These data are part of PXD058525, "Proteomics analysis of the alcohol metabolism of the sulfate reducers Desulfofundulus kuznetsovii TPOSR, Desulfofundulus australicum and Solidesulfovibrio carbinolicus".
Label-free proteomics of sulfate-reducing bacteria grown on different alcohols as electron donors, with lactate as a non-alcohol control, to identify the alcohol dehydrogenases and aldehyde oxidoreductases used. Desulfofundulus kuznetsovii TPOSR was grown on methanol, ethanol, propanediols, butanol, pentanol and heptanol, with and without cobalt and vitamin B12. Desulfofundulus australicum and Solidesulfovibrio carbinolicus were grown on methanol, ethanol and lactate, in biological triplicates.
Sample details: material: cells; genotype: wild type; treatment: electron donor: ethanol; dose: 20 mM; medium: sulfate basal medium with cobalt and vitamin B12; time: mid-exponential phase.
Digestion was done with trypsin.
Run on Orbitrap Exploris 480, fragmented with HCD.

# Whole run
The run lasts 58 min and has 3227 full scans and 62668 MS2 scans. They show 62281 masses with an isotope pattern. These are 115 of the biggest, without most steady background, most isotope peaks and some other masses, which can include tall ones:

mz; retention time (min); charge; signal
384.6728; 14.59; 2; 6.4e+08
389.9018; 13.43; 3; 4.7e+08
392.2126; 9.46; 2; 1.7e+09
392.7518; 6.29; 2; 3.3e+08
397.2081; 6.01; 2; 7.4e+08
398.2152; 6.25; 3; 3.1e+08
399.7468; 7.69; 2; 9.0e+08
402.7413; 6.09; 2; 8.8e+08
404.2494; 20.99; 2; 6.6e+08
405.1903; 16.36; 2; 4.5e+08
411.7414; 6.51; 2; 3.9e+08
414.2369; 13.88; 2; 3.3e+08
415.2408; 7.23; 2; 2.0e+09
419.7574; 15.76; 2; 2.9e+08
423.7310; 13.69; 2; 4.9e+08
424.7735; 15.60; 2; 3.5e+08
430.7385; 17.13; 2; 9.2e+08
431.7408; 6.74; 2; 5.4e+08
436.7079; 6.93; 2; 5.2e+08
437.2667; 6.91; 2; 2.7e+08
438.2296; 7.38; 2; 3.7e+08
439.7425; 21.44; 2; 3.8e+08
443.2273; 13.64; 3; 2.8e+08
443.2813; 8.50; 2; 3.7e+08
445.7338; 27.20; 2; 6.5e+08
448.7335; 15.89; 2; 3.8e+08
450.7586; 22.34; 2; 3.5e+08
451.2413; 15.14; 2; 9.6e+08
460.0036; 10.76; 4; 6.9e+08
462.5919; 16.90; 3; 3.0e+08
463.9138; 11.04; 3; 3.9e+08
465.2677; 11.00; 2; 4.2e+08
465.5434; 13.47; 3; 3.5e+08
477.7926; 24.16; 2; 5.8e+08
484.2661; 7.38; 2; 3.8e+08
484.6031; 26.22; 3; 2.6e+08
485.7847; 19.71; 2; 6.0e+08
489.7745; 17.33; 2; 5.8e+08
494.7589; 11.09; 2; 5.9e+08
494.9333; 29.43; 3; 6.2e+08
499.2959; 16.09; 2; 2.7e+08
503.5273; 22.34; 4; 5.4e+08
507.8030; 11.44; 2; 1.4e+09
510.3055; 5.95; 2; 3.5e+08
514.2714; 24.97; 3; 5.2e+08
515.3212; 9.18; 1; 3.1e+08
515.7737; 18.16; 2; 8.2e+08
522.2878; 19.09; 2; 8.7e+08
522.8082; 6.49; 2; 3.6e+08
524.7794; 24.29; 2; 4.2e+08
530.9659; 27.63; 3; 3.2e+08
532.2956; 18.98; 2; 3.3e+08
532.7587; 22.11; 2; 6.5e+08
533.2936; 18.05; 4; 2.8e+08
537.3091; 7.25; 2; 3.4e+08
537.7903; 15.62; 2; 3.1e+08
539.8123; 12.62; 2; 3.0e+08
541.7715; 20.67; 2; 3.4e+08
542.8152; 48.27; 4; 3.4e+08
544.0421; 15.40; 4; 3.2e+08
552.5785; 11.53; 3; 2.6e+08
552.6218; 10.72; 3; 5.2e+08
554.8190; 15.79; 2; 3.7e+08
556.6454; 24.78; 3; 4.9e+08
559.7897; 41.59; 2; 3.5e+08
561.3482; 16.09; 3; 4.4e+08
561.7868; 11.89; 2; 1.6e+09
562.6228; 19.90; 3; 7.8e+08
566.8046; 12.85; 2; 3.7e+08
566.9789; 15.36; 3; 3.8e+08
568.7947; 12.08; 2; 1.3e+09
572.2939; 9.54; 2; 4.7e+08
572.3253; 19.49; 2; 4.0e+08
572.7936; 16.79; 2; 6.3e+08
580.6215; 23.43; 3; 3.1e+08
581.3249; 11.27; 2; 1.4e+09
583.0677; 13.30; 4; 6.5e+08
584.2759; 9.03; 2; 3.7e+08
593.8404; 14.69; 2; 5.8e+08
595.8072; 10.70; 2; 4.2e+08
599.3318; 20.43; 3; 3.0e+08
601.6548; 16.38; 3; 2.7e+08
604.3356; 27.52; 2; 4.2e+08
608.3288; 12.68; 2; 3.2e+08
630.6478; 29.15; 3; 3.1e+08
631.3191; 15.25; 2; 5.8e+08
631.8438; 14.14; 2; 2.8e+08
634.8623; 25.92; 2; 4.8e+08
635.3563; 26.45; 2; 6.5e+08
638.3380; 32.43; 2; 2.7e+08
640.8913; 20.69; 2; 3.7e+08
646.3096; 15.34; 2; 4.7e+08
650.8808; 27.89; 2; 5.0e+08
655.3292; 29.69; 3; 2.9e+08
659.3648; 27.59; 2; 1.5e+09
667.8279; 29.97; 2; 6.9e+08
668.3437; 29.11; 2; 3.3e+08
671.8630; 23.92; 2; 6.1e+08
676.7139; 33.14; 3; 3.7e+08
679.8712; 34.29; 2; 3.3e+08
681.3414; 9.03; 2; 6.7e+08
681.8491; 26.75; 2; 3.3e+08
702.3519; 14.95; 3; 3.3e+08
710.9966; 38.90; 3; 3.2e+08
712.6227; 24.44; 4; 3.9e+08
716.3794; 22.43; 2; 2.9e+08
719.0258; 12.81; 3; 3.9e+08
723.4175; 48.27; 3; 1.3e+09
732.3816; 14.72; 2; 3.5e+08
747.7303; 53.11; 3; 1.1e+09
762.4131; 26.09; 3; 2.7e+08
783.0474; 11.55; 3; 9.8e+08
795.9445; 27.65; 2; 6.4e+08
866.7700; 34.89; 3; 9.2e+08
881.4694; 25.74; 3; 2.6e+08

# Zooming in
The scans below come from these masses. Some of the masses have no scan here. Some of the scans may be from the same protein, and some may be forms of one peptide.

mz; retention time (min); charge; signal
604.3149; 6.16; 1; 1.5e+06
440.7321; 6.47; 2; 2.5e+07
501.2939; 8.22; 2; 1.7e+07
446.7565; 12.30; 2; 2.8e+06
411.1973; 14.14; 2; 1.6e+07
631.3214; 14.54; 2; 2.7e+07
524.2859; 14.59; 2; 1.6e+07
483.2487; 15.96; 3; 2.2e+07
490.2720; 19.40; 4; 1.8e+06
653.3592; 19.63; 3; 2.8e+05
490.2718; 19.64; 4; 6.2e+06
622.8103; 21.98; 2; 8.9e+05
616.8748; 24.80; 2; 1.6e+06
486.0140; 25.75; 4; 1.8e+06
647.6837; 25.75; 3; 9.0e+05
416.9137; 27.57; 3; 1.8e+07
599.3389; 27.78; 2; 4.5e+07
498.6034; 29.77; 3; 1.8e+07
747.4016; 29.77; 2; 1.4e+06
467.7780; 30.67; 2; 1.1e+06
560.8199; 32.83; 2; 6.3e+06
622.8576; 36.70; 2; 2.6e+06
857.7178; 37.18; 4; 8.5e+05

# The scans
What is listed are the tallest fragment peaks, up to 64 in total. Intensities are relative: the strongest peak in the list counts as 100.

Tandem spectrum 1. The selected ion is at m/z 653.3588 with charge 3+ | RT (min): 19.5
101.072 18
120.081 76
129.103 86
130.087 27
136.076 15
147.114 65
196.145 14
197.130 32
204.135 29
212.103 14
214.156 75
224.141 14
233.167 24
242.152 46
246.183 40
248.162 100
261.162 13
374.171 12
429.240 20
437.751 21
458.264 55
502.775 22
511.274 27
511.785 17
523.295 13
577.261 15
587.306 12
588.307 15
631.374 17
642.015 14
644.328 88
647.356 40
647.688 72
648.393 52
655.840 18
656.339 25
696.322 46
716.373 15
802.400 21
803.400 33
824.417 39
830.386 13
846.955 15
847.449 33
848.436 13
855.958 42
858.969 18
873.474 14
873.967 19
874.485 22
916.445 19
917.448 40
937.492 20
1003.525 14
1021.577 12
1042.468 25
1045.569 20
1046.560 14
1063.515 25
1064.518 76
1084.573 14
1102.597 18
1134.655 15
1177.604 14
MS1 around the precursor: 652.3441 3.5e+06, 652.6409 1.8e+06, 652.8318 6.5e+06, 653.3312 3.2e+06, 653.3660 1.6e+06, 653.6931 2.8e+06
Best match: QILRHPEFIKGEFDTK
Match probability: 99%
From: Pyruvate carboxylase (C3Y92_12890, A0A4P6HN69, Solidesulfovibrio carbinolicus)
Annotated peaks: {"101.072": "a1+", "120.081": "immonium F", "129.103": "y1-H2O+", "130.087": "y1-NH3+", "147.114": "y1+", "214.156": "a2+", "224.141": "b2-H2O+", "233.167": "internal FI-CO", "242.152": "b2+", "248.162": "y2+", "261.162": "internal FI", "374.171": "internal PEF", "429.240": "b7-NH3++", "437.751": "b7++", "502.775": "b8-NH3++", "631.374": "b5-NH3+", "647.356": "precursor-H2O+++", "647.688": "precursor-NH3+++", "648.393": "b5+", "655.840": "y11++", "656.339": "y11++ iso1", "696.322": "y6+", "824.417": "y7+", "846.955": "b14-H2O++", "847.449": "b14-NH3++", "855.958": "b14++", "858.969": "y14++", "874.485": "b7+", "937.492": "y8+", "1021.577": "b8+", "1084.573": "y9+", "1134.655": "b9+"}
Probably mixed in: QLFNSQEPDVK [z=2] - y2+ 246.183, y4+ 458.264, y5+ 587.306, y7+ 802.400, y8+ 916.445, y9+ 1063.515

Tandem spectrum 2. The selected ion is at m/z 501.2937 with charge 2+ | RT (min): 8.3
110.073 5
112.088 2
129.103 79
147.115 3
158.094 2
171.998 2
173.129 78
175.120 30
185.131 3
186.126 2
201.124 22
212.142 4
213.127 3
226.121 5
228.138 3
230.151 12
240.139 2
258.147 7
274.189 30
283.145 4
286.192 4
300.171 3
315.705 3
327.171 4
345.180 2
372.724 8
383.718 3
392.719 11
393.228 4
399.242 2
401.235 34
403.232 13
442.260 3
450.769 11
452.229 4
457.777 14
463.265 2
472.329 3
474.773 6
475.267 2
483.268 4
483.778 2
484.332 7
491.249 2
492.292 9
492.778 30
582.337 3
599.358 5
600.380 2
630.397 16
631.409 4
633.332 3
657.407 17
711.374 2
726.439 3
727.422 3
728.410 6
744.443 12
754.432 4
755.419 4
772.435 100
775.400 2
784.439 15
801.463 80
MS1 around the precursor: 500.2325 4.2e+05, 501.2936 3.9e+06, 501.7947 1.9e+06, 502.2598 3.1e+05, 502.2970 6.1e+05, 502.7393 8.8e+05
Best match: SLGNKVEVR
Match probability: 99%
From: Pyruvate carboxylase (C3Y92_12890, A0A4P6HN69, Solidesulfovibrio carbinolicus)
Annotated peaks: {"112.088": "immonium R-NH3", "158.094": "y1-NH3+", "173.129": "a2+", "175.120": "y1+", "201.124": "b2+", "230.151": "a3+", "240.139": "b3-H2O+", "258.147": "b3+", "274.189": "y2+", "300.171": "internal GNK", "315.705": "y5++", "372.724": "y6++", "392.719": "y7-NH3++", "401.235": "y7++", "403.232": "y3+", "457.777": "y8++", "492.292": "precursor-H2O++", "492.778": "precursor-NH3++", "599.358": "b6+", "630.397": "y5+", "711.374": "b7-NH3+", "744.443": "y6+", "784.439": "y7-NH3+", "801.463": "y7+"}

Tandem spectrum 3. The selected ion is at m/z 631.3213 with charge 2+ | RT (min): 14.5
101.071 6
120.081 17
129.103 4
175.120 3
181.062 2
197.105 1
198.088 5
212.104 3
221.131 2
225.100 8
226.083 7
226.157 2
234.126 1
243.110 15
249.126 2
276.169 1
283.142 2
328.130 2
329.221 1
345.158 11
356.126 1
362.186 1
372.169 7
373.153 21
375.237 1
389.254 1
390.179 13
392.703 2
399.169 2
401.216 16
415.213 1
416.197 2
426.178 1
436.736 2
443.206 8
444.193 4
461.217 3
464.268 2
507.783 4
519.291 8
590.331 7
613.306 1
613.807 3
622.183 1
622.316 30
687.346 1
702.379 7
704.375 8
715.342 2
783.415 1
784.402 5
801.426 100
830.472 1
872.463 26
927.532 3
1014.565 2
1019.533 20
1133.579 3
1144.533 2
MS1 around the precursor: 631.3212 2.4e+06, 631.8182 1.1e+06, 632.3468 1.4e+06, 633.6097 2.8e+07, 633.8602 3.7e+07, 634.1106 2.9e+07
Best match: QNFAPNAGSVTR
Match probability: 99%
From: Pyruvate carboxylase (C3Y92_12890, A0A4P6HN69, Solidesulfovibrio carbinolicus)
Annotated peaks: {"101.071": "a1+", "120.081": "immonium F", "175.120": "y1+", "212.104": "internal PN", "225.100": "b2-H2O+", "226.083": "b2-NH3+", "243.110": "b2+", "276.169": "y2+", "283.142": "internal APN", "362.186": "a3+", "372.169": "b3-H2O+", "373.153": "b3-NH3+", "375.237": "y3+", "390.179": "b3+", "392.703": "y8-NH3++", "401.216": "y8++", "436.736": "y9++", "443.206": "b4-H2O+", "444.193": "b4-NH3+", "461.217": "b4+", "519.291": "y5+", "590.331": "y6+", "622.316": "precursor-H2O++", "687.346": "y7-NH3+", "704.375": "y7+", "783.415": "y8-H2O+", "784.402": "y8-NH3+", "801.426": "y8+", "872.463": "y9+", "1019.533": "y10+", "1133.579": "y11+"}
Probably mixed in: TFSPKPTDITR [z=2] - b2+ 249.126, y3+ 389.254, y6+ 702.379, y8+ 927.532, y9+ 1014.565

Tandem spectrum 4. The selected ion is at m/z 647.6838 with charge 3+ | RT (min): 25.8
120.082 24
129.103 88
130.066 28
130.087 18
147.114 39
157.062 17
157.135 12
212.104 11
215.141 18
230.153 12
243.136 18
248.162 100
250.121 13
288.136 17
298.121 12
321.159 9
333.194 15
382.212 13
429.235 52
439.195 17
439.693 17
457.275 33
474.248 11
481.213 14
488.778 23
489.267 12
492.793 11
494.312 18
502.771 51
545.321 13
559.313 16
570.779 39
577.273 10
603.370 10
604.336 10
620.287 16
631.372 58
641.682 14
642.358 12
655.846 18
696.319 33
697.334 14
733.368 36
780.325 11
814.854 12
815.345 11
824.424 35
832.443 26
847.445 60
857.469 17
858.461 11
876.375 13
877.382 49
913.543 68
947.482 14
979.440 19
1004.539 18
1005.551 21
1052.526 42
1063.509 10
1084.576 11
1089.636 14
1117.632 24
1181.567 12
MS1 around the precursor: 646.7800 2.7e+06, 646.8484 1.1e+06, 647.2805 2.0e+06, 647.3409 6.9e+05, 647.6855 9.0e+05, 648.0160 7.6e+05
Against scan 1, this peptide measures about 17.02 Da lighter. The peaks in common include scan 1's y1+, y2+, y6+, y7+, y9+ and y11++. Shifted by that mass, divided by the ion's charge: that scan's b5+ to 631.372, b7+ to 857.469, b7++ to 429.235, b8+ to 1004.539, b9+ to 1117.632.
Best match: [Gln->pyro-Glu]-QILRHPEFIKGEFDTK
Match probability: 99%
From: Pyruvate carboxylase (C3Y92_12890, A0A4P6HN69, Solidesulfovibrio carbinolicus)
Annotated peaks: {"120.082": "immonium F", "129.103": "y1-H2O+", "130.087": "y1-NH3+", "147.114": "y1+", "230.153": "y2-H2O+", "248.162": "y2+", "429.235": "b7++", "494.312": "b4+", "502.771": "b8++", "559.313": "b9++", "631.372": "b5+", "641.682": "precursor-H2O+++", "655.846": "y11++", "696.319": "y6+", "824.424": "y7+", "847.445": "b14++", "857.469": "b7+", "1004.539": "b8+", "1005.551": "b8+ iso1", "1084.576": "y9+", "1117.632": "b9+"}

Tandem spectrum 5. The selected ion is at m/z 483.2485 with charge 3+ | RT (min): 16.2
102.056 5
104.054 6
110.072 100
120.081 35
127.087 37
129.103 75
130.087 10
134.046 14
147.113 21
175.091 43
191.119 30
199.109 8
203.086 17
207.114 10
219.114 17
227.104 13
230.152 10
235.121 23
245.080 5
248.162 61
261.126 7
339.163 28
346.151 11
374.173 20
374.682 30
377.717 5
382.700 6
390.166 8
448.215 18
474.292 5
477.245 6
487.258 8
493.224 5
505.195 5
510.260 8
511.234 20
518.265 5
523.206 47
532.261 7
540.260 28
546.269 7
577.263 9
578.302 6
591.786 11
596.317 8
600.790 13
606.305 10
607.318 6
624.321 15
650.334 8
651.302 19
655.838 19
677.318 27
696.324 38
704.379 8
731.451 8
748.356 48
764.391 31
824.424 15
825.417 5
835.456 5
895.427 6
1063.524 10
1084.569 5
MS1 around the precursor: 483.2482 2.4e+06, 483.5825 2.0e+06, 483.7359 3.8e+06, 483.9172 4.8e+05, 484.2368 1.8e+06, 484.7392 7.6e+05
Relative to scan 1, the neutral mass is about 510.33 Da lighter. Shared peaks include that scan's y1+, y2+, y6+, y7+, y9+ and y11++. Shifted by that mass, divided by the ion's charge: that scan's b8+ to 511.234 (b4+ here), b9+ to 624.321 (b5+ here), b14++ to 600.790 (b10++ here).
Best match: HPEFIKGEFDTK
Match probability: 99%
From: Pyruvate carboxylase (C3Y92_12890, A0A4P6HN69, Solidesulfovibrio carbinolicus)
Annotated peaks: {"102.056": "immonium E", "110.072": "immonium H", "120.081": "immonium F", "129.103": "y1-H2O+", "130.087": "y1-NH3+", "147.113": "y1+", "230.152": "y2-H2O+", "235.121": "b2+", "248.162": "y2+", "346.151": "b3-H2O+", "374.173": "internal PEF", "477.245": "precursor-H2O+++", "487.258": "internal PEFI", "493.224": "b4-H2O+", "510.260": "y4+", "511.234": "b4+", "591.786": "b10-H2O++", "600.790": "b10++", "606.305": "b5-H2O+", "607.318": "y10++", "624.321": "b5+", "655.838": "y11++", "696.324": "y6+", "824.424": "y7+", "1084.569": "y9+"}

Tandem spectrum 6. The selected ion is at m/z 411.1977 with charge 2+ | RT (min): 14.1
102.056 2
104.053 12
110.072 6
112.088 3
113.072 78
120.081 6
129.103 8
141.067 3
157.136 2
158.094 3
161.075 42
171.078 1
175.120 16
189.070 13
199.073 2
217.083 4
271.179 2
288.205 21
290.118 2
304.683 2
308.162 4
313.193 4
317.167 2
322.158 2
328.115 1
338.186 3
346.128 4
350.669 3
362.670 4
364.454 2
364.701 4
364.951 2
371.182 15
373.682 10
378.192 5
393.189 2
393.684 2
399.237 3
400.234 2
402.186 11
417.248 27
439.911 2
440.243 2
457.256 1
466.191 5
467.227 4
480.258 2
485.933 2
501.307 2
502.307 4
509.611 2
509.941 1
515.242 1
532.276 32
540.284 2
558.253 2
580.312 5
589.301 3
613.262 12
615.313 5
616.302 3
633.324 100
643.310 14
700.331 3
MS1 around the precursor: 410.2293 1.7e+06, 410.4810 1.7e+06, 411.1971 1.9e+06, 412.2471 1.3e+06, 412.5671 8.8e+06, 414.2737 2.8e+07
Best match: GMTDELR
Match probability: 99%
From: Pyruvate carboxylase (C3Y92_12890, A0A4P6HN69, Solidesulfovibrio carbinolicus)
Annotated peaks: {"102.056": "immonium E", "104.053": "immonium M", "112.088": "immonium R-NH3", "158.094": "y1-NH3+", "161.075": "a2+", "175.120": "y1+", "189.070": "b2+", "199.073": "internal TD-H2O", "217.083": "internal TD", "271.179": "y2-NH3+", "288.205": "y2+", "290.118": "b3+", "308.162": "y5-H2O++", "317.167": "y5++", "328.115": "internal TDE-H2O", "346.128": "internal TDE", "373.682": "y6-H2O++", "399.237": "y3-H2O+", "417.248": "y3+", "532.276": "y4+", "615.313": "y5-H2O+", "616.302": "y5-NH3+", "633.324": "y5+"}

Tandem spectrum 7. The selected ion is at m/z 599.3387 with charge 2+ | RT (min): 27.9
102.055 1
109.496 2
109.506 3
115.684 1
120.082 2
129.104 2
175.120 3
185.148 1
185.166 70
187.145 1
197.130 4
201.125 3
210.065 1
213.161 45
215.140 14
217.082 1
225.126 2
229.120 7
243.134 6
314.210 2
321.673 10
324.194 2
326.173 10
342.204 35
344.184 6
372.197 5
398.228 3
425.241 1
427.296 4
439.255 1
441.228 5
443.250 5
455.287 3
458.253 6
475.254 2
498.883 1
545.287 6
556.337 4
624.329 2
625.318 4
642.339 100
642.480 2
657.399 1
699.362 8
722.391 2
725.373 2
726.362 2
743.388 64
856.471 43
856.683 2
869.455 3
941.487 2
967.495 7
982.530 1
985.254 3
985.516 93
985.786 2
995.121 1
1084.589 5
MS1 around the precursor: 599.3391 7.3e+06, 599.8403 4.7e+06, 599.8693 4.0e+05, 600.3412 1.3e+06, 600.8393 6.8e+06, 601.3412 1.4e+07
Best match: LVEITPSPWR
Match probability: 99%
From: Pyruvate carboxylase (C3Y92_12890, A0A4P6HN69, Solidesulfovibrio carbinolicus)
Annotated peaks: {"102.055": "immonium E", "175.120": "y1+", "185.166": "a2+", "187.145": "internal IT-CO", "197.130": "internal IT-H2O", "201.125": "internal VE-CO", "213.161": "b2+", "215.140": "internal IT", "225.126": "internal EI-H2O", "229.120": "internal VE", "243.134": "internal EI", "314.210": "a3+", "321.673": "y5++", "324.194": "b3-H2O+", "326.173": "internal EIT-H2O", "342.204": "b3+", "344.184": "internal EIT", "372.197": "y6++", "427.296": "a4+", "441.228": "y3-NH3+", "443.250": "internal VEIT", "455.287": "b4+", "458.253": "y3+", "545.287": "y4+", "556.337": "b5+", "624.329": "y5-H2O+", "625.318": "y5-NH3+", "642.339": "y5+", "725.373": "y6-H2O+", "726.362": "y6-NH3+", "743.388": "y6+", "856.471": "y7+", "985.516": "y8+", "1084.589": "y9+"}

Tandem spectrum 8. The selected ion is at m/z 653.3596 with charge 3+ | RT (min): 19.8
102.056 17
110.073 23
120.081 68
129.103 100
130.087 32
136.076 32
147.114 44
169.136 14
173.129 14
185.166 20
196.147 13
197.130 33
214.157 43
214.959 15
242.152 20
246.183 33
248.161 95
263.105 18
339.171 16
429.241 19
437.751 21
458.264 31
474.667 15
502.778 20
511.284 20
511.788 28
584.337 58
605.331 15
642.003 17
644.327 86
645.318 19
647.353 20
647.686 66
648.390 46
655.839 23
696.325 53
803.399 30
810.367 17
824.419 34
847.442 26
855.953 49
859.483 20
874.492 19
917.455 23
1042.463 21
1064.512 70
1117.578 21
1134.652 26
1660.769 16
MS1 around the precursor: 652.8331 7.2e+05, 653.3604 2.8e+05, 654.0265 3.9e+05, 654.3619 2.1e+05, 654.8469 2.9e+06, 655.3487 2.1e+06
Same precursor as scan 1 and at about the same time. Recurring here: that scan's b7++, b9+, b14++, y1+, y2+, y6+, y7+ and y11++.
Best match: QILRHPEFIKGEFDTK
Match probability: 99%
From: Pyruvate carboxylase (C3Y92_12890, A0A4P6HN69, Solidesulfovibrio carbinolicus)
Annotated peaks: {"102.056": "immonium E", "110.073": "immonium H", "120.081": "immonium F", "129.103": "y1-H2O+", "130.087": "y1-NH3+", "147.114": "y1+", "214.157": "a2+", "242.152": "b2+", "248.161": "y2+", "263.105": "internal FD", "429.241": "b7-NH3++", "437.751": "b7++", "502.778": "b8-NH3++", "511.284": "b8++", "647.353": "precursor-H2O+++", "647.686": "precursor-NH3+++", "648.390": "b5+", "655.839": "y11++", "696.325": "y6+", "824.419": "y7+", "847.442": "b14-NH3++", "855.953": "b14++", "874.492": "b7+", "1134.652": "b9+"}

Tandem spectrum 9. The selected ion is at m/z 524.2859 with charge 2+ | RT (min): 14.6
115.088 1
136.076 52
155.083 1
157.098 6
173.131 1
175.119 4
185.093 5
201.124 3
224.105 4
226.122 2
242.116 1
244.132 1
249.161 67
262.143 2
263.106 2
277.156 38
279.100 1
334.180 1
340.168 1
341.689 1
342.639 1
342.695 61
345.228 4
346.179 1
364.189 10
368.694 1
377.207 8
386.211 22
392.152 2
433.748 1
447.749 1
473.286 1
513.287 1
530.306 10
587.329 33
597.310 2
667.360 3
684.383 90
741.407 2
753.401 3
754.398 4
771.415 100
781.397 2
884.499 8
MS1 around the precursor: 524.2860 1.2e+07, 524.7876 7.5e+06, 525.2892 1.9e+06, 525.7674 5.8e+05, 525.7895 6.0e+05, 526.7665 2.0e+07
Best match: YLSPGGQGIR
Match probability: 99%
From: Pyruvate carboxylase (C3Y92_12890, A0A4P6HN69, Solidesulfovibrio carbinolicus)
Annotated peaks: {"136.076": "immonium Y", "155.083": "internal PG", "157.098": "internal SP-CO", "173.131": "internal LS-CO", "175.119": "y1+", "185.093": "internal SP", "201.124": "internal LS", "224.105": "internal SPG-H2O", "242.116": "internal SPG", "249.161": "a2+", "277.156": "b2+", "334.180": "y7-NH3++", "342.695": "y7++", "345.228": "y3+", "346.179": "b3-H2O+", "364.189": "b3+", "377.207": "y8-H2O++", "386.211": "y8++", "433.748": "y9-H2O++", "473.286": "y4+", "530.306": "y5+", "587.329": "y6+", "667.360": "y7-NH3+", "684.383": "y7+", "753.401": "y8-H2O+", "771.415": "y8+", "884.499": "y9+"}

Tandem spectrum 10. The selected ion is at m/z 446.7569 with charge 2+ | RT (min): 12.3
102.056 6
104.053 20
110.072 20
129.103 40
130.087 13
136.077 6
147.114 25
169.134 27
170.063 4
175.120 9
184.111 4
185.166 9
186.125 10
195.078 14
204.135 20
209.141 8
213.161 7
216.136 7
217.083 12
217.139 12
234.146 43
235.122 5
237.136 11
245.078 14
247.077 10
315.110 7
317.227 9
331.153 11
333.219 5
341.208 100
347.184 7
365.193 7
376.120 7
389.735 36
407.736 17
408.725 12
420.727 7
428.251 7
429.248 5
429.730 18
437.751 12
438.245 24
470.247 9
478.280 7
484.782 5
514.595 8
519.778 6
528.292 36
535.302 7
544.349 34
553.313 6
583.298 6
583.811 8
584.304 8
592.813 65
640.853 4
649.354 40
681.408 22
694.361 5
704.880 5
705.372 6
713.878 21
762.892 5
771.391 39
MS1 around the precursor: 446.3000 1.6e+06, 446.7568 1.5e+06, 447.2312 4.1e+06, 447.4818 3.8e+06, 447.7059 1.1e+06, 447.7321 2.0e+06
Best match: NPHVQLGK
Match probability: 99%
From: Pyruvate carboxylase (C3Y92_12890, A0A4P6HN69, Solidesulfovibrio carbinolicus)
Annotated peaks: {"110.072": "immonium H", "129.103": "y1-H2O+", "130.087": "y1-NH3+", "147.114": "y1+", "184.111": "a2+", "186.125": "y2-H2O+", "195.078": "b2-NH3+", "204.135": "y2+", "331.153": "b3-H2O+", "341.208": "y6++", "365.193": "b7-NH3++", "389.735": "y7++", "428.251": "y4-NH3+", "437.751": "precursor-H2O++", "438.245": "precursor-NH3++", "478.280": "internal HVQL", "544.349": "y5+", "681.408": "y6+"}

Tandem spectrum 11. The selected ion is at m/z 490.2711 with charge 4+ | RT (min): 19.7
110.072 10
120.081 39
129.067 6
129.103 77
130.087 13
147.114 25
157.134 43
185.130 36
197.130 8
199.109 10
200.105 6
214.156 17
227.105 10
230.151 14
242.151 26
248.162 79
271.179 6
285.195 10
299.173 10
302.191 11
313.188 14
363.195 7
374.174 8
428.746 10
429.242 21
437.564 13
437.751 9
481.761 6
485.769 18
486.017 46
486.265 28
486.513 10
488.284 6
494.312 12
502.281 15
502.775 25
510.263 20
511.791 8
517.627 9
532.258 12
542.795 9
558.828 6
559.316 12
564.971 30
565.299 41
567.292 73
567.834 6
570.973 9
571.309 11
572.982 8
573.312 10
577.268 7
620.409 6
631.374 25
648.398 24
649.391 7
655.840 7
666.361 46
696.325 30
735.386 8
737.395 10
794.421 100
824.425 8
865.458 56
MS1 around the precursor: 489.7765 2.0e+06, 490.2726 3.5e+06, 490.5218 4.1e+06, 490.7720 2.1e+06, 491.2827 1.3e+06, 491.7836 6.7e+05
The same neutral mass as scan 1, in a different charge state and at about the same time. Shared peaks include that scan's b2+, b5+, b7++, y1+, y2+, y6+, y7+ and y11++.
Best match: QILRHPEFIKGEFDTK
Match probability: 99%
From: Pyruvate carboxylase (C3Y92_12890, A0A4P6HN69, Solidesulfovibrio carbinolicus)
Annotated peaks: {"110.072": "immonium H", "120.081": "immonium F", "129.103": "y1-H2O+", "130.087": "y1-NH3+", "147.114": "y1+", "199.109": "internal PE-CO", "214.156": "a2+", "227.105": "internal PE", "230.151": "y2-H2O+", "242.151": "b2+", "248.162": "y2+", "363.195": "y3+", "374.174": "internal PEF", "428.746": "b7-H2O++", "429.242": "b7-NH3++", "437.564": "y11+++", "437.751": "b7++", "485.769": "precursor-H2O++++", "486.017": "precursor-NH3++++", "486.265": "precursor-NH3++++ iso1", "486.513": "precursor-NH3++++ iso2", "494.312": "b4-NH3+", "502.281": "b8-H2O++", "502.775": "b8-NH3++", "510.263": "y4+", "542.795": "y9++", "558.828": "b9-H2O++", "559.316": "b9-NH3++", "567.834": "b9++", "570.973": "b14+++", "571.309": "b14+++ iso1", "572.982": "y14+++", "573.312": "y14+++ iso1", "620.409": "a5+", "631.374": "b5-NH3+", "648.398": "b5+", "655.840": "y11++", "696.325": "y6+", "824.425": "y7+"}
Probably mixed in: IAGAVGFSTR [z=2] - b2+ 185.130, b4+ 313.188, y5+ 567.292, y6+ 666.361, y7+ 737.395, y8+ 794.421, y9+ 865.458

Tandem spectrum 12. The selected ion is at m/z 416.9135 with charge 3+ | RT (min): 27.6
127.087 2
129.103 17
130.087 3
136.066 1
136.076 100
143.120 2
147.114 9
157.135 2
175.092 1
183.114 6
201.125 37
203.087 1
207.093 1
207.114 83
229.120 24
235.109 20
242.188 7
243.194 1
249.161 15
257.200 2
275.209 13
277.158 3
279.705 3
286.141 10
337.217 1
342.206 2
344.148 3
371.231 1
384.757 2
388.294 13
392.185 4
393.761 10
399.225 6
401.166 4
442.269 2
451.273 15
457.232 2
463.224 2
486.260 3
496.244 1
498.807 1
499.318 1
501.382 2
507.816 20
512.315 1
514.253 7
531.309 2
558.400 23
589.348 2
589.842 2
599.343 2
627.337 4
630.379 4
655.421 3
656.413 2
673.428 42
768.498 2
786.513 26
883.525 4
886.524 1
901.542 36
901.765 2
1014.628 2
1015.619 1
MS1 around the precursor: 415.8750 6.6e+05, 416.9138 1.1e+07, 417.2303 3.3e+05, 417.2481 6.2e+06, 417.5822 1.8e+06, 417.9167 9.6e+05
Best match: AYLDIDGIIKK
Match probability: 99%
From: Pyruvate carboxylase (C3Y92_12890, A0A4P6HN69, Solidesulfovibrio carbinolicus)
Annotated peaks: {"129.103": "y1-H2O+", "130.087": "y1-NH3+", "136.076": "immonium Y", "147.114": "y1+", "201.125": "internal LD-CO", "207.114": "a2+", "229.120": "internal LD", "235.109": "b2+", "242.188": "internal IK", "249.161": "internal YL-CO", "257.200": "y2-H2O+", "275.209": "y2+", "277.158": "internal YL", "279.705": "y5++", "286.141": "internal IDG", "337.217": "y6++", "342.206": "internal LDI", "344.148": "internal DID", "384.757": "y7-H2O++", "388.294": "y3+", "392.185": "internal YLD", "393.761": "y7++", "399.225": "internal IDGI", "401.166": "internal DIDG", "442.269": "y8-H2O++", "451.273": "y8++", "457.232": "internal LDID", "463.224": "b4+", "498.807": "y9-H2O++", "501.382": "y4+", "507.816": "y9++", "558.400": "y5+", "589.348": "y10++", "655.421": "y6-H2O+", "673.428": "y6+", "768.498": "y7-H2O+", "786.513": "y7+", "883.525": "y8-H2O+", "901.542": "y8+", "1014.628": "y9+"}

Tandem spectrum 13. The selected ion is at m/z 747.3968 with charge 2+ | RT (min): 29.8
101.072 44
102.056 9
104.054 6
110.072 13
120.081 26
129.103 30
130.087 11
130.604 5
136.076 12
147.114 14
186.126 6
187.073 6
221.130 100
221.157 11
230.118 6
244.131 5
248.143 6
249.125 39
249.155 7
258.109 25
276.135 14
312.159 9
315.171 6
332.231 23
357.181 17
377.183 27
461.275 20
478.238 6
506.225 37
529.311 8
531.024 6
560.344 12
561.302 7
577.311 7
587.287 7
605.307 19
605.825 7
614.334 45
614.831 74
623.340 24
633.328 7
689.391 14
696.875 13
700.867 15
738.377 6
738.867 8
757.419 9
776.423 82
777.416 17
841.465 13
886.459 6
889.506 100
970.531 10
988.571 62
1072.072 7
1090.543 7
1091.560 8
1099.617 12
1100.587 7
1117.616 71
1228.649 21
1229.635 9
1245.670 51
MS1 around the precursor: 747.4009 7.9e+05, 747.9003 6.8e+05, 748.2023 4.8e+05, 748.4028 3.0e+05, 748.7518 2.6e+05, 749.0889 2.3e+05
Best match: TFQEVLSEVEGKK
Match probability: 90%
From: Pyruvate carboxylase (C3Y92_12890, A0A4P6HN69, Solidesulfovibrio carbinolicus)
Annotated peaks: {"101.072": "immonium Q", "102.056": "immonium E", "120.081": "immonium F", "129.103": "y1-H2O+", "130.087": "y1-NH3+", "147.114": "y1+", "186.126": "internal GK", "187.073": "internal EG", "221.130": "a2+", "249.125": "b2+", "258.109": "internal QE", "276.135": "internal FQ", "332.231": "y3+", "357.181": "internal QEV", "377.183": "b3+", "461.275": "y4+", "506.225": "b4+", "560.344": "y5+", "587.287": "b5-H2O+", "614.334": "y11-H2O++", "614.831": "y11-NH3++", "623.340": "y11++", "689.391": "y6+", "696.875": "y12++", "776.423": "y7+", "889.506": "y8+", "988.571": "y9+", "1099.617": "y10-H2O+", "1100.587": "y10-NH3+", "1117.616": "y10+", "1228.649": "y11-NH3+", "1245.670": "y11+"}

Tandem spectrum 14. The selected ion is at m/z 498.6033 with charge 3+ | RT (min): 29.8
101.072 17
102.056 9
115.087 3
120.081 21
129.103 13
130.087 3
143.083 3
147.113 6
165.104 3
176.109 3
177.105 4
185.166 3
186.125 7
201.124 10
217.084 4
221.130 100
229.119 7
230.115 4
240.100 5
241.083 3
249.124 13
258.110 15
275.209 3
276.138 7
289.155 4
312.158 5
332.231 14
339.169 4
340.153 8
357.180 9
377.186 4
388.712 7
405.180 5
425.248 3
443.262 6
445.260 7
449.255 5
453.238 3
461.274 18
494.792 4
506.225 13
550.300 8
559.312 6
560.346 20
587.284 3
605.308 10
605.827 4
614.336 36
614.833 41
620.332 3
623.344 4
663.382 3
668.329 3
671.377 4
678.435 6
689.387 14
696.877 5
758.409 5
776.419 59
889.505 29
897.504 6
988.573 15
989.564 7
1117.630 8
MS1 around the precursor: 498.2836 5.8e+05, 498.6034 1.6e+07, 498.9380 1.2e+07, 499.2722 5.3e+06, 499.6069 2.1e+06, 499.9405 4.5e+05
Same neutral mass as scan 13, at another charge and at about the same time. The peaks in common include scan 13's y4+, y5+, y6+, y7+, y8+, y9+, y11++ and y12++.
Best match: TFQEVLSEVEGKK
Match probability: 99%
From: Pyruvate carboxylase (C3Y92_12890, A0A4P6HN69, Solidesulfovibrio carbinolicus)
Annotated peaks: {"101.072": "immonium Q", "102.056": "immonium E", "120.081": "immonium F", "129.103": "y1-H2O+", "130.087": "y1-NH3+", "147.113": "y1+", "186.125": "internal GK", "201.124": "internal LS", "217.084": "internal SE", "221.130": "a2+", "229.119": "internal EV", "230.115": "internal QE-CO", "240.100": "internal QE-H2O", "249.124": "b2+", "258.110": "internal QE", "275.209": "y2+", "276.138": "internal FQ", "332.231": "y3+", "339.169": "internal QEV-H2O", "357.180": "internal QEV", "377.186": "b3+", "388.712": "y7++", "405.180": "internal FQE", "443.262": "y4-H2O+", "445.260": "y8++", "461.274": "y4+", "494.792": "y9++", "506.225": "b4+", "559.312": "y10++", "560.346": "y5+", "587.284": "b5-H2O+", "614.336": "y11-H2O++", "614.833": "y11-NH3++", "623.344": "y11++", "671.377": "y6-H2O+", "689.387": "y6+", "696.877": "y12++", "758.409": "y7-H2O+", "776.419": "y7+", "889.505": "y8+", "988.573": "y9+"}

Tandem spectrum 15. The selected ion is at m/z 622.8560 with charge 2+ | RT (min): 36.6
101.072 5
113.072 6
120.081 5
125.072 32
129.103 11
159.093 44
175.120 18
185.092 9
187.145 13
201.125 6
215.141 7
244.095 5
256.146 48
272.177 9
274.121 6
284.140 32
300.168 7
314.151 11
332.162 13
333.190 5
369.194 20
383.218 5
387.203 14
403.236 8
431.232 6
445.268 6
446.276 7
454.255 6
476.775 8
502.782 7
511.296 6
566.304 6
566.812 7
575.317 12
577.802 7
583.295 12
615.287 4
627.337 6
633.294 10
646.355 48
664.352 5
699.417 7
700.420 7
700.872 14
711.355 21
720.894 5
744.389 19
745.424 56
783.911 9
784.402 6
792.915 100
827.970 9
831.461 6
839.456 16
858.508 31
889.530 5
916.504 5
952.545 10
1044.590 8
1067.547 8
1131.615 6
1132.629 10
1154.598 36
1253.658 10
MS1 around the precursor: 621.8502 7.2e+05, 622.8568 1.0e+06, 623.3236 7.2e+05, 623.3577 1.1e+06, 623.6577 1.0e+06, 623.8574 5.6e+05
Best match: LSWLVAEISAR
Match probability: 99%
From: Pyruvate carboxylase (C3Y92_12890, A0A4P6HN69, Solidesulfovibrio carbinolicus)
Annotated peaks: {"159.093": "immonium W", "175.120": "y1+", "201.125": "b2+", "333.190": "y3+", "369.194": "b3-H2O+", "387.203": "b3+", "446.276": "y4+", "575.317": "y5+", "646.355": "y6+", "745.424": "y7+", "858.508": "y8+", "1044.590": "y9+", "1131.615": "y10+"}

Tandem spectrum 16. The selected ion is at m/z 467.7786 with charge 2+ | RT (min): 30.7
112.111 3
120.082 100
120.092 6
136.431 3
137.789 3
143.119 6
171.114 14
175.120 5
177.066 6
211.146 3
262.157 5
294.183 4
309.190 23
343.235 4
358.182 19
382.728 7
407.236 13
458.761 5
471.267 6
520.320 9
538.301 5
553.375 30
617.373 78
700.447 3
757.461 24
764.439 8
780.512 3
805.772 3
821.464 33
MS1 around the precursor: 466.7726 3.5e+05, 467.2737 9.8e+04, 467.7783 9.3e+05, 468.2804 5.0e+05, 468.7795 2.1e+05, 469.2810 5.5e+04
Best match: IGFPIM[Oxidation]LK
Match probability: 99%
From: Pyruvate carboxylase (C3Y92_12890, A0A4P6HN69, Solidesulfovibrio carbinolicus)
Annotated peaks: {"120.082": "immonium F", "143.119": "a2+", "171.114": "b2+", "211.146": "internal PI", "309.190": "y5++", "343.235": "y3-CH4SO+", "358.182": "internal PIM[Oxidation]", "382.728": "y6++", "407.236": "y3+", "471.267": "internal PIM[Oxidation]L", "520.320": "y4+", "553.375": "y5-CH4SO+", "617.373": "y5+", "700.447": "y6-CH4SO+", "757.461": "y7-CH4SO+", "764.439": "y6+", "821.464": "y7+"}

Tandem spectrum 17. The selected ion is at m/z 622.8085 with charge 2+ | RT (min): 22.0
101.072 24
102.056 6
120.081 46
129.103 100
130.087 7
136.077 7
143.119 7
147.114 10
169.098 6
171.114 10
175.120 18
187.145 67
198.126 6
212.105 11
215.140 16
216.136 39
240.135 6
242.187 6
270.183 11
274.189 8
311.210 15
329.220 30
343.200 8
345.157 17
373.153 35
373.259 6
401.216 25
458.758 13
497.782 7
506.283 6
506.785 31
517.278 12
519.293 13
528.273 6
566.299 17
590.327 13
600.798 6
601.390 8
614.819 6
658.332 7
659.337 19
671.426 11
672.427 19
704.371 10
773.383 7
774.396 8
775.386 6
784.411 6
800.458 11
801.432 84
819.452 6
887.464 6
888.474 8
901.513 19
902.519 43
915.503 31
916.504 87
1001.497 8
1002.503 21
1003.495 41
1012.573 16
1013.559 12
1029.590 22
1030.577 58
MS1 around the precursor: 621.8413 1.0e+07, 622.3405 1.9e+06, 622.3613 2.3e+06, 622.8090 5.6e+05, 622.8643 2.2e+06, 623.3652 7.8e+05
Compared with scan 3, the neutral mass is about 17.03 Da lighter. Shared peaks include scan 3's y1+, y5+, y6+, y7+, y8+ and y8++. Moved by the same mass: that scan's b3+ to 373.153.
Best match: [Gln->pyro-Glu]-QNFAPNAGSVTR
Match probability: 99%
From: Pyruvate carboxylase (C3Y92_12890, A0A4P6HN69, Solidesulfovibrio carbinolicus)
Annotated peaks: {"101.072": "immonium Q", "120.081": "immonium F", "175.120": "y1+", "345.157": "a3+", "373.153": "b3+", "401.216": "y8++", "519.293": "y5+", "590.327": "y6+", "704.371": "y7+", "801.432": "y8+", "1002.503": "y10-NH3+"}
Probably mixed in: TIQTEANLVVR [z=2] - b2+ 215.140, y2+ 274.189, b3+ 343.200, y3+ 373.259, y6+ 671.426, y8+ 901.513

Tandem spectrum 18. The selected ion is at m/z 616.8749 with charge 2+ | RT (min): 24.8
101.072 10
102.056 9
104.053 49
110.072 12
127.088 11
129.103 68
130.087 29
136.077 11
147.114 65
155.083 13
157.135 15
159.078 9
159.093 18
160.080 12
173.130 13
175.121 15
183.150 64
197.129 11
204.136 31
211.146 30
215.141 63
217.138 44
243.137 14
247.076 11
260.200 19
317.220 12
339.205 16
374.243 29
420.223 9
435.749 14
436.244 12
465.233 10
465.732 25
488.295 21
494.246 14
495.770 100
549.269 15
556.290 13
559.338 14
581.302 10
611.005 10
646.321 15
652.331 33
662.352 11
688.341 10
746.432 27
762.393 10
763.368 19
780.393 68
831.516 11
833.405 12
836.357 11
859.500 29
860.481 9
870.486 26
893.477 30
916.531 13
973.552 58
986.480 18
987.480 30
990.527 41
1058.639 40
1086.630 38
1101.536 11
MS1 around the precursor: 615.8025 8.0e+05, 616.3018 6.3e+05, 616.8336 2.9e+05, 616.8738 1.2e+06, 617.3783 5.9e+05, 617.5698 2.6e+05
Best match: ALREYIIGGLK
Match probability: 99%
From: Pyruvate carboxylase (C3Y92_12890, A0A4P6HN69, Solidesulfovibrio carbinolicus)
Annotated peaks: {"102.056": "immonium E", "129.103": "y1-H2O+", "130.087": "y1-NH3+", "136.077": "immonium Y", "147.114": "y1+", "157.135": "a2+", "260.200": "y2+", "317.220": "y3+", "374.243": "y4+", "746.432": "b6+", "831.516": "a7+", "859.500": "b7+", "916.531": "b8+", "973.552": "b9+", "1058.639": "a10+", "1086.630": "b10+"}

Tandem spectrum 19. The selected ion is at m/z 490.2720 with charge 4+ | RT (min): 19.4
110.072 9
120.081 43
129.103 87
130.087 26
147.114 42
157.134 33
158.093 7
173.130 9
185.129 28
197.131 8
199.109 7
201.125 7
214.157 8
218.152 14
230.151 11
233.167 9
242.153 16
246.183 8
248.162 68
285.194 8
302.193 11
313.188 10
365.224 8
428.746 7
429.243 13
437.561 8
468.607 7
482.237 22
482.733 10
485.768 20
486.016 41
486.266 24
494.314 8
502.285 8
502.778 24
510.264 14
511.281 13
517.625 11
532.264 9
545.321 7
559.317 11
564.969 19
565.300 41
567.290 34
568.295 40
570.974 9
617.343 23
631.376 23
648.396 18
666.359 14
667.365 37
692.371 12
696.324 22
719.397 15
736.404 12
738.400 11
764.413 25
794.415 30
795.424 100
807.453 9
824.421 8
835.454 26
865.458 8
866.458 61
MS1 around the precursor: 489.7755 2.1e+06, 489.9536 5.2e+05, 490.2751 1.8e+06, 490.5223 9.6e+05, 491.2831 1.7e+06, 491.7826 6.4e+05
The same neutral mass as scan 8, in a different charge state and at about the same time. Recurring here: that scan's b2+, b5+, b8++, y1+, y2+, y6+ and y7+.
Best match: QILRHPEFIKGEFDTK
Match probability: 99%
From: Pyruvate carboxylase (C3Y92_12890, A0A4P6HN69, Solidesulfovibrio carbinolicus)
Annotated peaks: {"110.072": "immonium H", "120.081": "immonium F", "129.103": "y1-H2O+", "130.087": "y1-NH3+", "147.114": "y1+", "214.157": "a2+", "230.151": "y2-H2O+", "242.153": "b2+", "248.162": "y2+", "428.746": "b7-H2O++", "429.243": "b7-NH3++", "437.561": "y11+++", "485.768": "precursor-H2O++++", "486.016": "precursor-NH3++++", "486.266": "precursor-NH3++++ iso1", "494.314": "b4-NH3+", "502.285": "b8-H2O++", "502.778": "b8-NH3++", "510.264": "y4+", "511.281": "b8++", "559.317": "b9-NH3++", "570.974": "b14+++", "631.376": "b5-NH3+", "648.396": "b5+", "696.324": "y6+", "824.421": "y7+"}
Probably mixed in: IAGAVGFSTR [z=2] - b2+ 185.129, b4+ 313.188, y5+ 567.290, y6+ 666.359, y8+ 794.415, y9+ 865.458

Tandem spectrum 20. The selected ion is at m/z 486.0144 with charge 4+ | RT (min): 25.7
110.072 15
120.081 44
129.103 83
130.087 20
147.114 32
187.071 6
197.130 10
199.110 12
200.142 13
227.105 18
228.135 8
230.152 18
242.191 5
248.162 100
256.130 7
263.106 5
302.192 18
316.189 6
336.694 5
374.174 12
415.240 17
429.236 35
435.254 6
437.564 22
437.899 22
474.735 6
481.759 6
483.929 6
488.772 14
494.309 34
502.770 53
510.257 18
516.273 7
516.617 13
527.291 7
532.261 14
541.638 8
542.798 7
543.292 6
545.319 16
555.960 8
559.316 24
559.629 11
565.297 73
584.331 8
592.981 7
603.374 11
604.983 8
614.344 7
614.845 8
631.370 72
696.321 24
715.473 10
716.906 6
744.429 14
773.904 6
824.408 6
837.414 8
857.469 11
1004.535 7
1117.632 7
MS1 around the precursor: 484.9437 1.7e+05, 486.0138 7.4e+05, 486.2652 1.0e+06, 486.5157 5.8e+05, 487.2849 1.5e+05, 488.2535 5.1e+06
Same neutral mass as scan 4, at another charge and at about the same time. Recurring here: scan 4's b8+, b8++, b9+, b9++, y1+, y2+, y6+ and y7+.
Best match: [Gln->pyro-Glu]-QILRHPEFIKGEFDTK
Match probability: 99%
From: Pyruvate carboxylase (C3Y92_12890, A0A4P6HN69, Solidesulfovibrio carbinolicus)
Annotated peaks: {"110.072": "immonium H", "120.081": "immonium F", "129.103": "y1-H2O+", "130.087": "y1-NH3+", "147.114": "y1+", "187.071": "internal GE", "197.130": "a2+", "199.110": "internal PE-CO", "227.105": "internal PE", "230.152": "y2-H2O+", "248.162": "y2+", "263.106": "internal FD", "316.189": "b5++", "374.174": "internal PEF", "429.236": "b7++", "437.564": "y11+++", "437.899": "y11+++ iso1", "481.759": "precursor-NH3++++", "494.309": "b4+", "502.770": "b8++", "510.257": "y4+", "542.798": "y9++", "559.316": "b9++", "565.297": "b14+++", "603.374": "a5+", "614.344": "b5-NH3+", "614.845": "b10-NH3++", "631.370": "b5+", "696.321": "y6+", "824.408": "y7+", "857.469": "b7+", "1004.535": "b8+", "1117.632": "b9+"}

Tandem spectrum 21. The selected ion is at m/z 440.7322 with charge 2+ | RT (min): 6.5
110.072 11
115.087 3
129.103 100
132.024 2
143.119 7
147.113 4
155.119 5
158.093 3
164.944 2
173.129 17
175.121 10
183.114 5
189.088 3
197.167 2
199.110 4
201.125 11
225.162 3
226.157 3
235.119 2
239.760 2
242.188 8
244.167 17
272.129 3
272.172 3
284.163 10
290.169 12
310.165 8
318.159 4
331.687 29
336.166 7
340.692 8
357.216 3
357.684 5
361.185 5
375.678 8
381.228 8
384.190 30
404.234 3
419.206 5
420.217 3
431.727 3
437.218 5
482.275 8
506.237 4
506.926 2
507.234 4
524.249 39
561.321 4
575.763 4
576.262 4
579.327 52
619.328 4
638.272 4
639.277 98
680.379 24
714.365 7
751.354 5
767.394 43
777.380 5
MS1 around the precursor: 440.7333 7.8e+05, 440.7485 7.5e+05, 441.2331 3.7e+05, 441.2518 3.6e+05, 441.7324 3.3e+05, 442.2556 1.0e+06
Best match: LKDYGER
Match probability: 98%
From: Pyruvate carboxylase (C3Y92_12890, A0A4P6HN69, Solidesulfovibrio carbinolicus)
Annotated peaks: {"158.093": "y1-NH3+", "175.121": "y1+", "225.162": "b2-NH3+", "242.188": "b2+", "357.216": "b3+", "361.185": "y3+", "375.678": "y6-NH3++", "384.190": "y6++", "431.727": "precursor-H2O++", "506.237": "y4-H2O+", "524.249": "y4+", "639.277": "y5+"}

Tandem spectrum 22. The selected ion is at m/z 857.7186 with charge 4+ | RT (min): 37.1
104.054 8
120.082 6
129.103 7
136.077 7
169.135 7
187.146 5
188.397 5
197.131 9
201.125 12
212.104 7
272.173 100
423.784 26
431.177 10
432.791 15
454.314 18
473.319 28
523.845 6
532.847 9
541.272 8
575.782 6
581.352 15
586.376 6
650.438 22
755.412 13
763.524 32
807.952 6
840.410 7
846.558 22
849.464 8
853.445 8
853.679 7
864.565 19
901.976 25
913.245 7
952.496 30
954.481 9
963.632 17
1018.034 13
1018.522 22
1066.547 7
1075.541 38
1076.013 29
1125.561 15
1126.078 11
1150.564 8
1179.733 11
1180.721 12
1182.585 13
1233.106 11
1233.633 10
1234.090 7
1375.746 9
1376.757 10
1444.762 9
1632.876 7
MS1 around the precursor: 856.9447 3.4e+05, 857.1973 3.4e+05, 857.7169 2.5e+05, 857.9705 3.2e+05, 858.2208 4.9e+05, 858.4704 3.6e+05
Best match: LRAIPVLTVTDVDMTSPATAGAHELITLGPDPR
Match probability: 90%
From: Pyruvate carboxylase (C3Y92_12890, A0A4P6HN69, Solidesulfovibrio carbinolicus)
Annotated peaks: {"104.054": "immonium M", "169.135": "internal PV-CO", "197.131": "internal PV", "201.125": "internal TV", "272.173": "y2+", "423.784": "b8-H2O++", "431.177": "internal TDVD", "432.791": "b8++", "454.314": "b4+", "473.319": "b9-H2O++", "523.845": "b10-H2O++", "532.847": "b10++", "541.272": "y5+", "581.352": "b11-H2O++", "650.438": "b6+", "755.412": "y7+", "763.524": "b7+", "846.558": "b8-H2O+", "849.464": "y17-H2O++", "853.445": "precursor-NH3++++", "864.565": "b8+", "901.976": "y18++", "952.496": "y19++", "963.632": "b9+", "1018.034": "y20++", "1018.522": "b20-NH3++", "1066.547": "y21-H2O++", "1075.541": "y21++", "1179.733": "b11+", "1182.585": "y23++", "1233.106": "y24++", "1375.746": "y13+", "1376.757": "b13-NH3+"}

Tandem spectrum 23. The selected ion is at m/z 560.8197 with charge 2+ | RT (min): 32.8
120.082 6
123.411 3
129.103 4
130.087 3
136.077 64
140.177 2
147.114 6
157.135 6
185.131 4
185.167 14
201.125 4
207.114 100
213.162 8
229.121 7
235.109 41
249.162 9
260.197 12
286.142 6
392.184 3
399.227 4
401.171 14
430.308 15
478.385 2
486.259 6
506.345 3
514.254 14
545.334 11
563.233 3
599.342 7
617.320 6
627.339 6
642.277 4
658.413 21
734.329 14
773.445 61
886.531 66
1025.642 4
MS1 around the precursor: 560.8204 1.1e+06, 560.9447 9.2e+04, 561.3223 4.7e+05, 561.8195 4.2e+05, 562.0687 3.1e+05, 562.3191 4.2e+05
Against scan 12, the neutral mass is about 128.09 Da lighter. The peaks in common include scan 12's b2+ and y1+. Moved by the same mass: that scan's y3+ to 260.197 (y2+ here), y5+ to 430.308 (y4+ here), y6+ to 545.334 (y5+ here), y7+ to 658.413 (y6+ here), y8+ to 773.445 (y7+ here).
Best match: AYLDIDGIIK
Match probability: 99%
From: Pyruvate carboxylase (C3Y92_12890, A0A4P6HN69, Solidesulfovibrio carbinolicus)
Annotated peaks: {"129.103": "y1-H2O+", "130.087": "y1-NH3+", "136.077": "immonium Y", "147.114": "y1+", "201.125": "internal LD-CO", "207.114": "a2+", "229.121": "internal LD", "235.109": "b2+", "260.197": "y2+", "286.142": "internal IDG", "392.184": "internal YLD", "399.227": "internal IDGI", "401.171": "internal DIDG", "430.308": "y4+", "545.334": "y5+", "658.413": "y6+", "773.445": "y7+", "886.531": "y8+"}

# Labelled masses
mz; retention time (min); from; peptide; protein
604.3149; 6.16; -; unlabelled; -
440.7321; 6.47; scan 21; LKDYGER; Pyruvate carboxylase (A0A4P6HN69)
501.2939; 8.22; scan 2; SLGNKVEVR; Pyruvate carboxylase (A0A4P6HN69)
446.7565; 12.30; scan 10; NPHVQLGK; Pyruvate carboxylase (A0A4P6HN69)
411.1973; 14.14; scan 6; GMTDELR; Pyruvate carboxylase (A0A4P6HN69)
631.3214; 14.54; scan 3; QNFAPNAGSVTR; Pyruvate carboxylase (A0A4P6HN69)
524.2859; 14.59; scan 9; YLSPGGQGIR; Pyruvate carboxylase (A0A4P6HN69)
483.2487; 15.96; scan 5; HPEFIKGEFDTK; Pyruvate carboxylase (A0A4P6HN69)
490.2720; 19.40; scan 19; QILRHPEFIKGEFDTK; Pyruvate carboxylase (A0A4P6HN69)
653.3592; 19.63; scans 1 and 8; QILRHPEFIKGEFDTK; Pyruvate carboxylase (A0A4P6HN69)
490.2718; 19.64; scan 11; QILRHPEFIKGEFDTK; Pyruvate carboxylase (A0A4P6HN69)
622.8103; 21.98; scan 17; [Gln->pyro-Glu]-QNFAPNAGSVTR; Pyruvate carboxylase (A0A4P6HN69)
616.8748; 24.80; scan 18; ALREYIIGGLK; Pyruvate carboxylase (A0A4P6HN69)
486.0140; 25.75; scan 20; [Gln->pyro-Glu]-QILRHPEFIKGEFDTK; Pyruvate carboxylase (A0A4P6HN69)
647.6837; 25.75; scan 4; [Gln->pyro-Glu]-QILRHPEFIKGEFDTK; Pyruvate carboxylase (A0A4P6HN69)
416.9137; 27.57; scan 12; AYLDIDGIIKK; Pyruvate carboxylase (A0A4P6HN69)
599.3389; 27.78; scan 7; LVEITPSPWR; Pyruvate carboxylase (A0A4P6HN69)
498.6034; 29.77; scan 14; TFQEVLSEVEGKK; Pyruvate carboxylase (A0A4P6HN69)
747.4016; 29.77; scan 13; TFQEVLSEVEGKK; Pyruvate carboxylase (A0A4P6HN69)
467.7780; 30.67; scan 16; IGFPIM[Oxidation]LK; Pyruvate carboxylase (A0A4P6HN69)
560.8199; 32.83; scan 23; AYLDIDGIIK; Pyruvate carboxylase (A0A4P6HN69)
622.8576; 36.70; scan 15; LSWLVAEISAR; Pyruvate carboxylase (A0A4P6HN69)
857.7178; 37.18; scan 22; LRAIPVLTVTDVDMTSPATAGAHELITLGPDPR; Pyruvate carboxylase (A0A4P6HN69)

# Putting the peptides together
- Scans 1, 2, 3, 4, 5, 6, 7, 8, 9, 10, 11, 12, 13, 14, 15, 16, 17, 18, 19, 20, 21, 22 and 23: 16 peptides of Pyruvate carboxylase (C3Y92_12890, A0A4P6HN69, Solidesulfovibrio carbinolicus). These scans cover residues 5-17, 38-81, 124-132, 162-169, 249-265, 268-274, 359-380, 419-429, 437-452, 473-483 and 486-493 of its 1231 residues.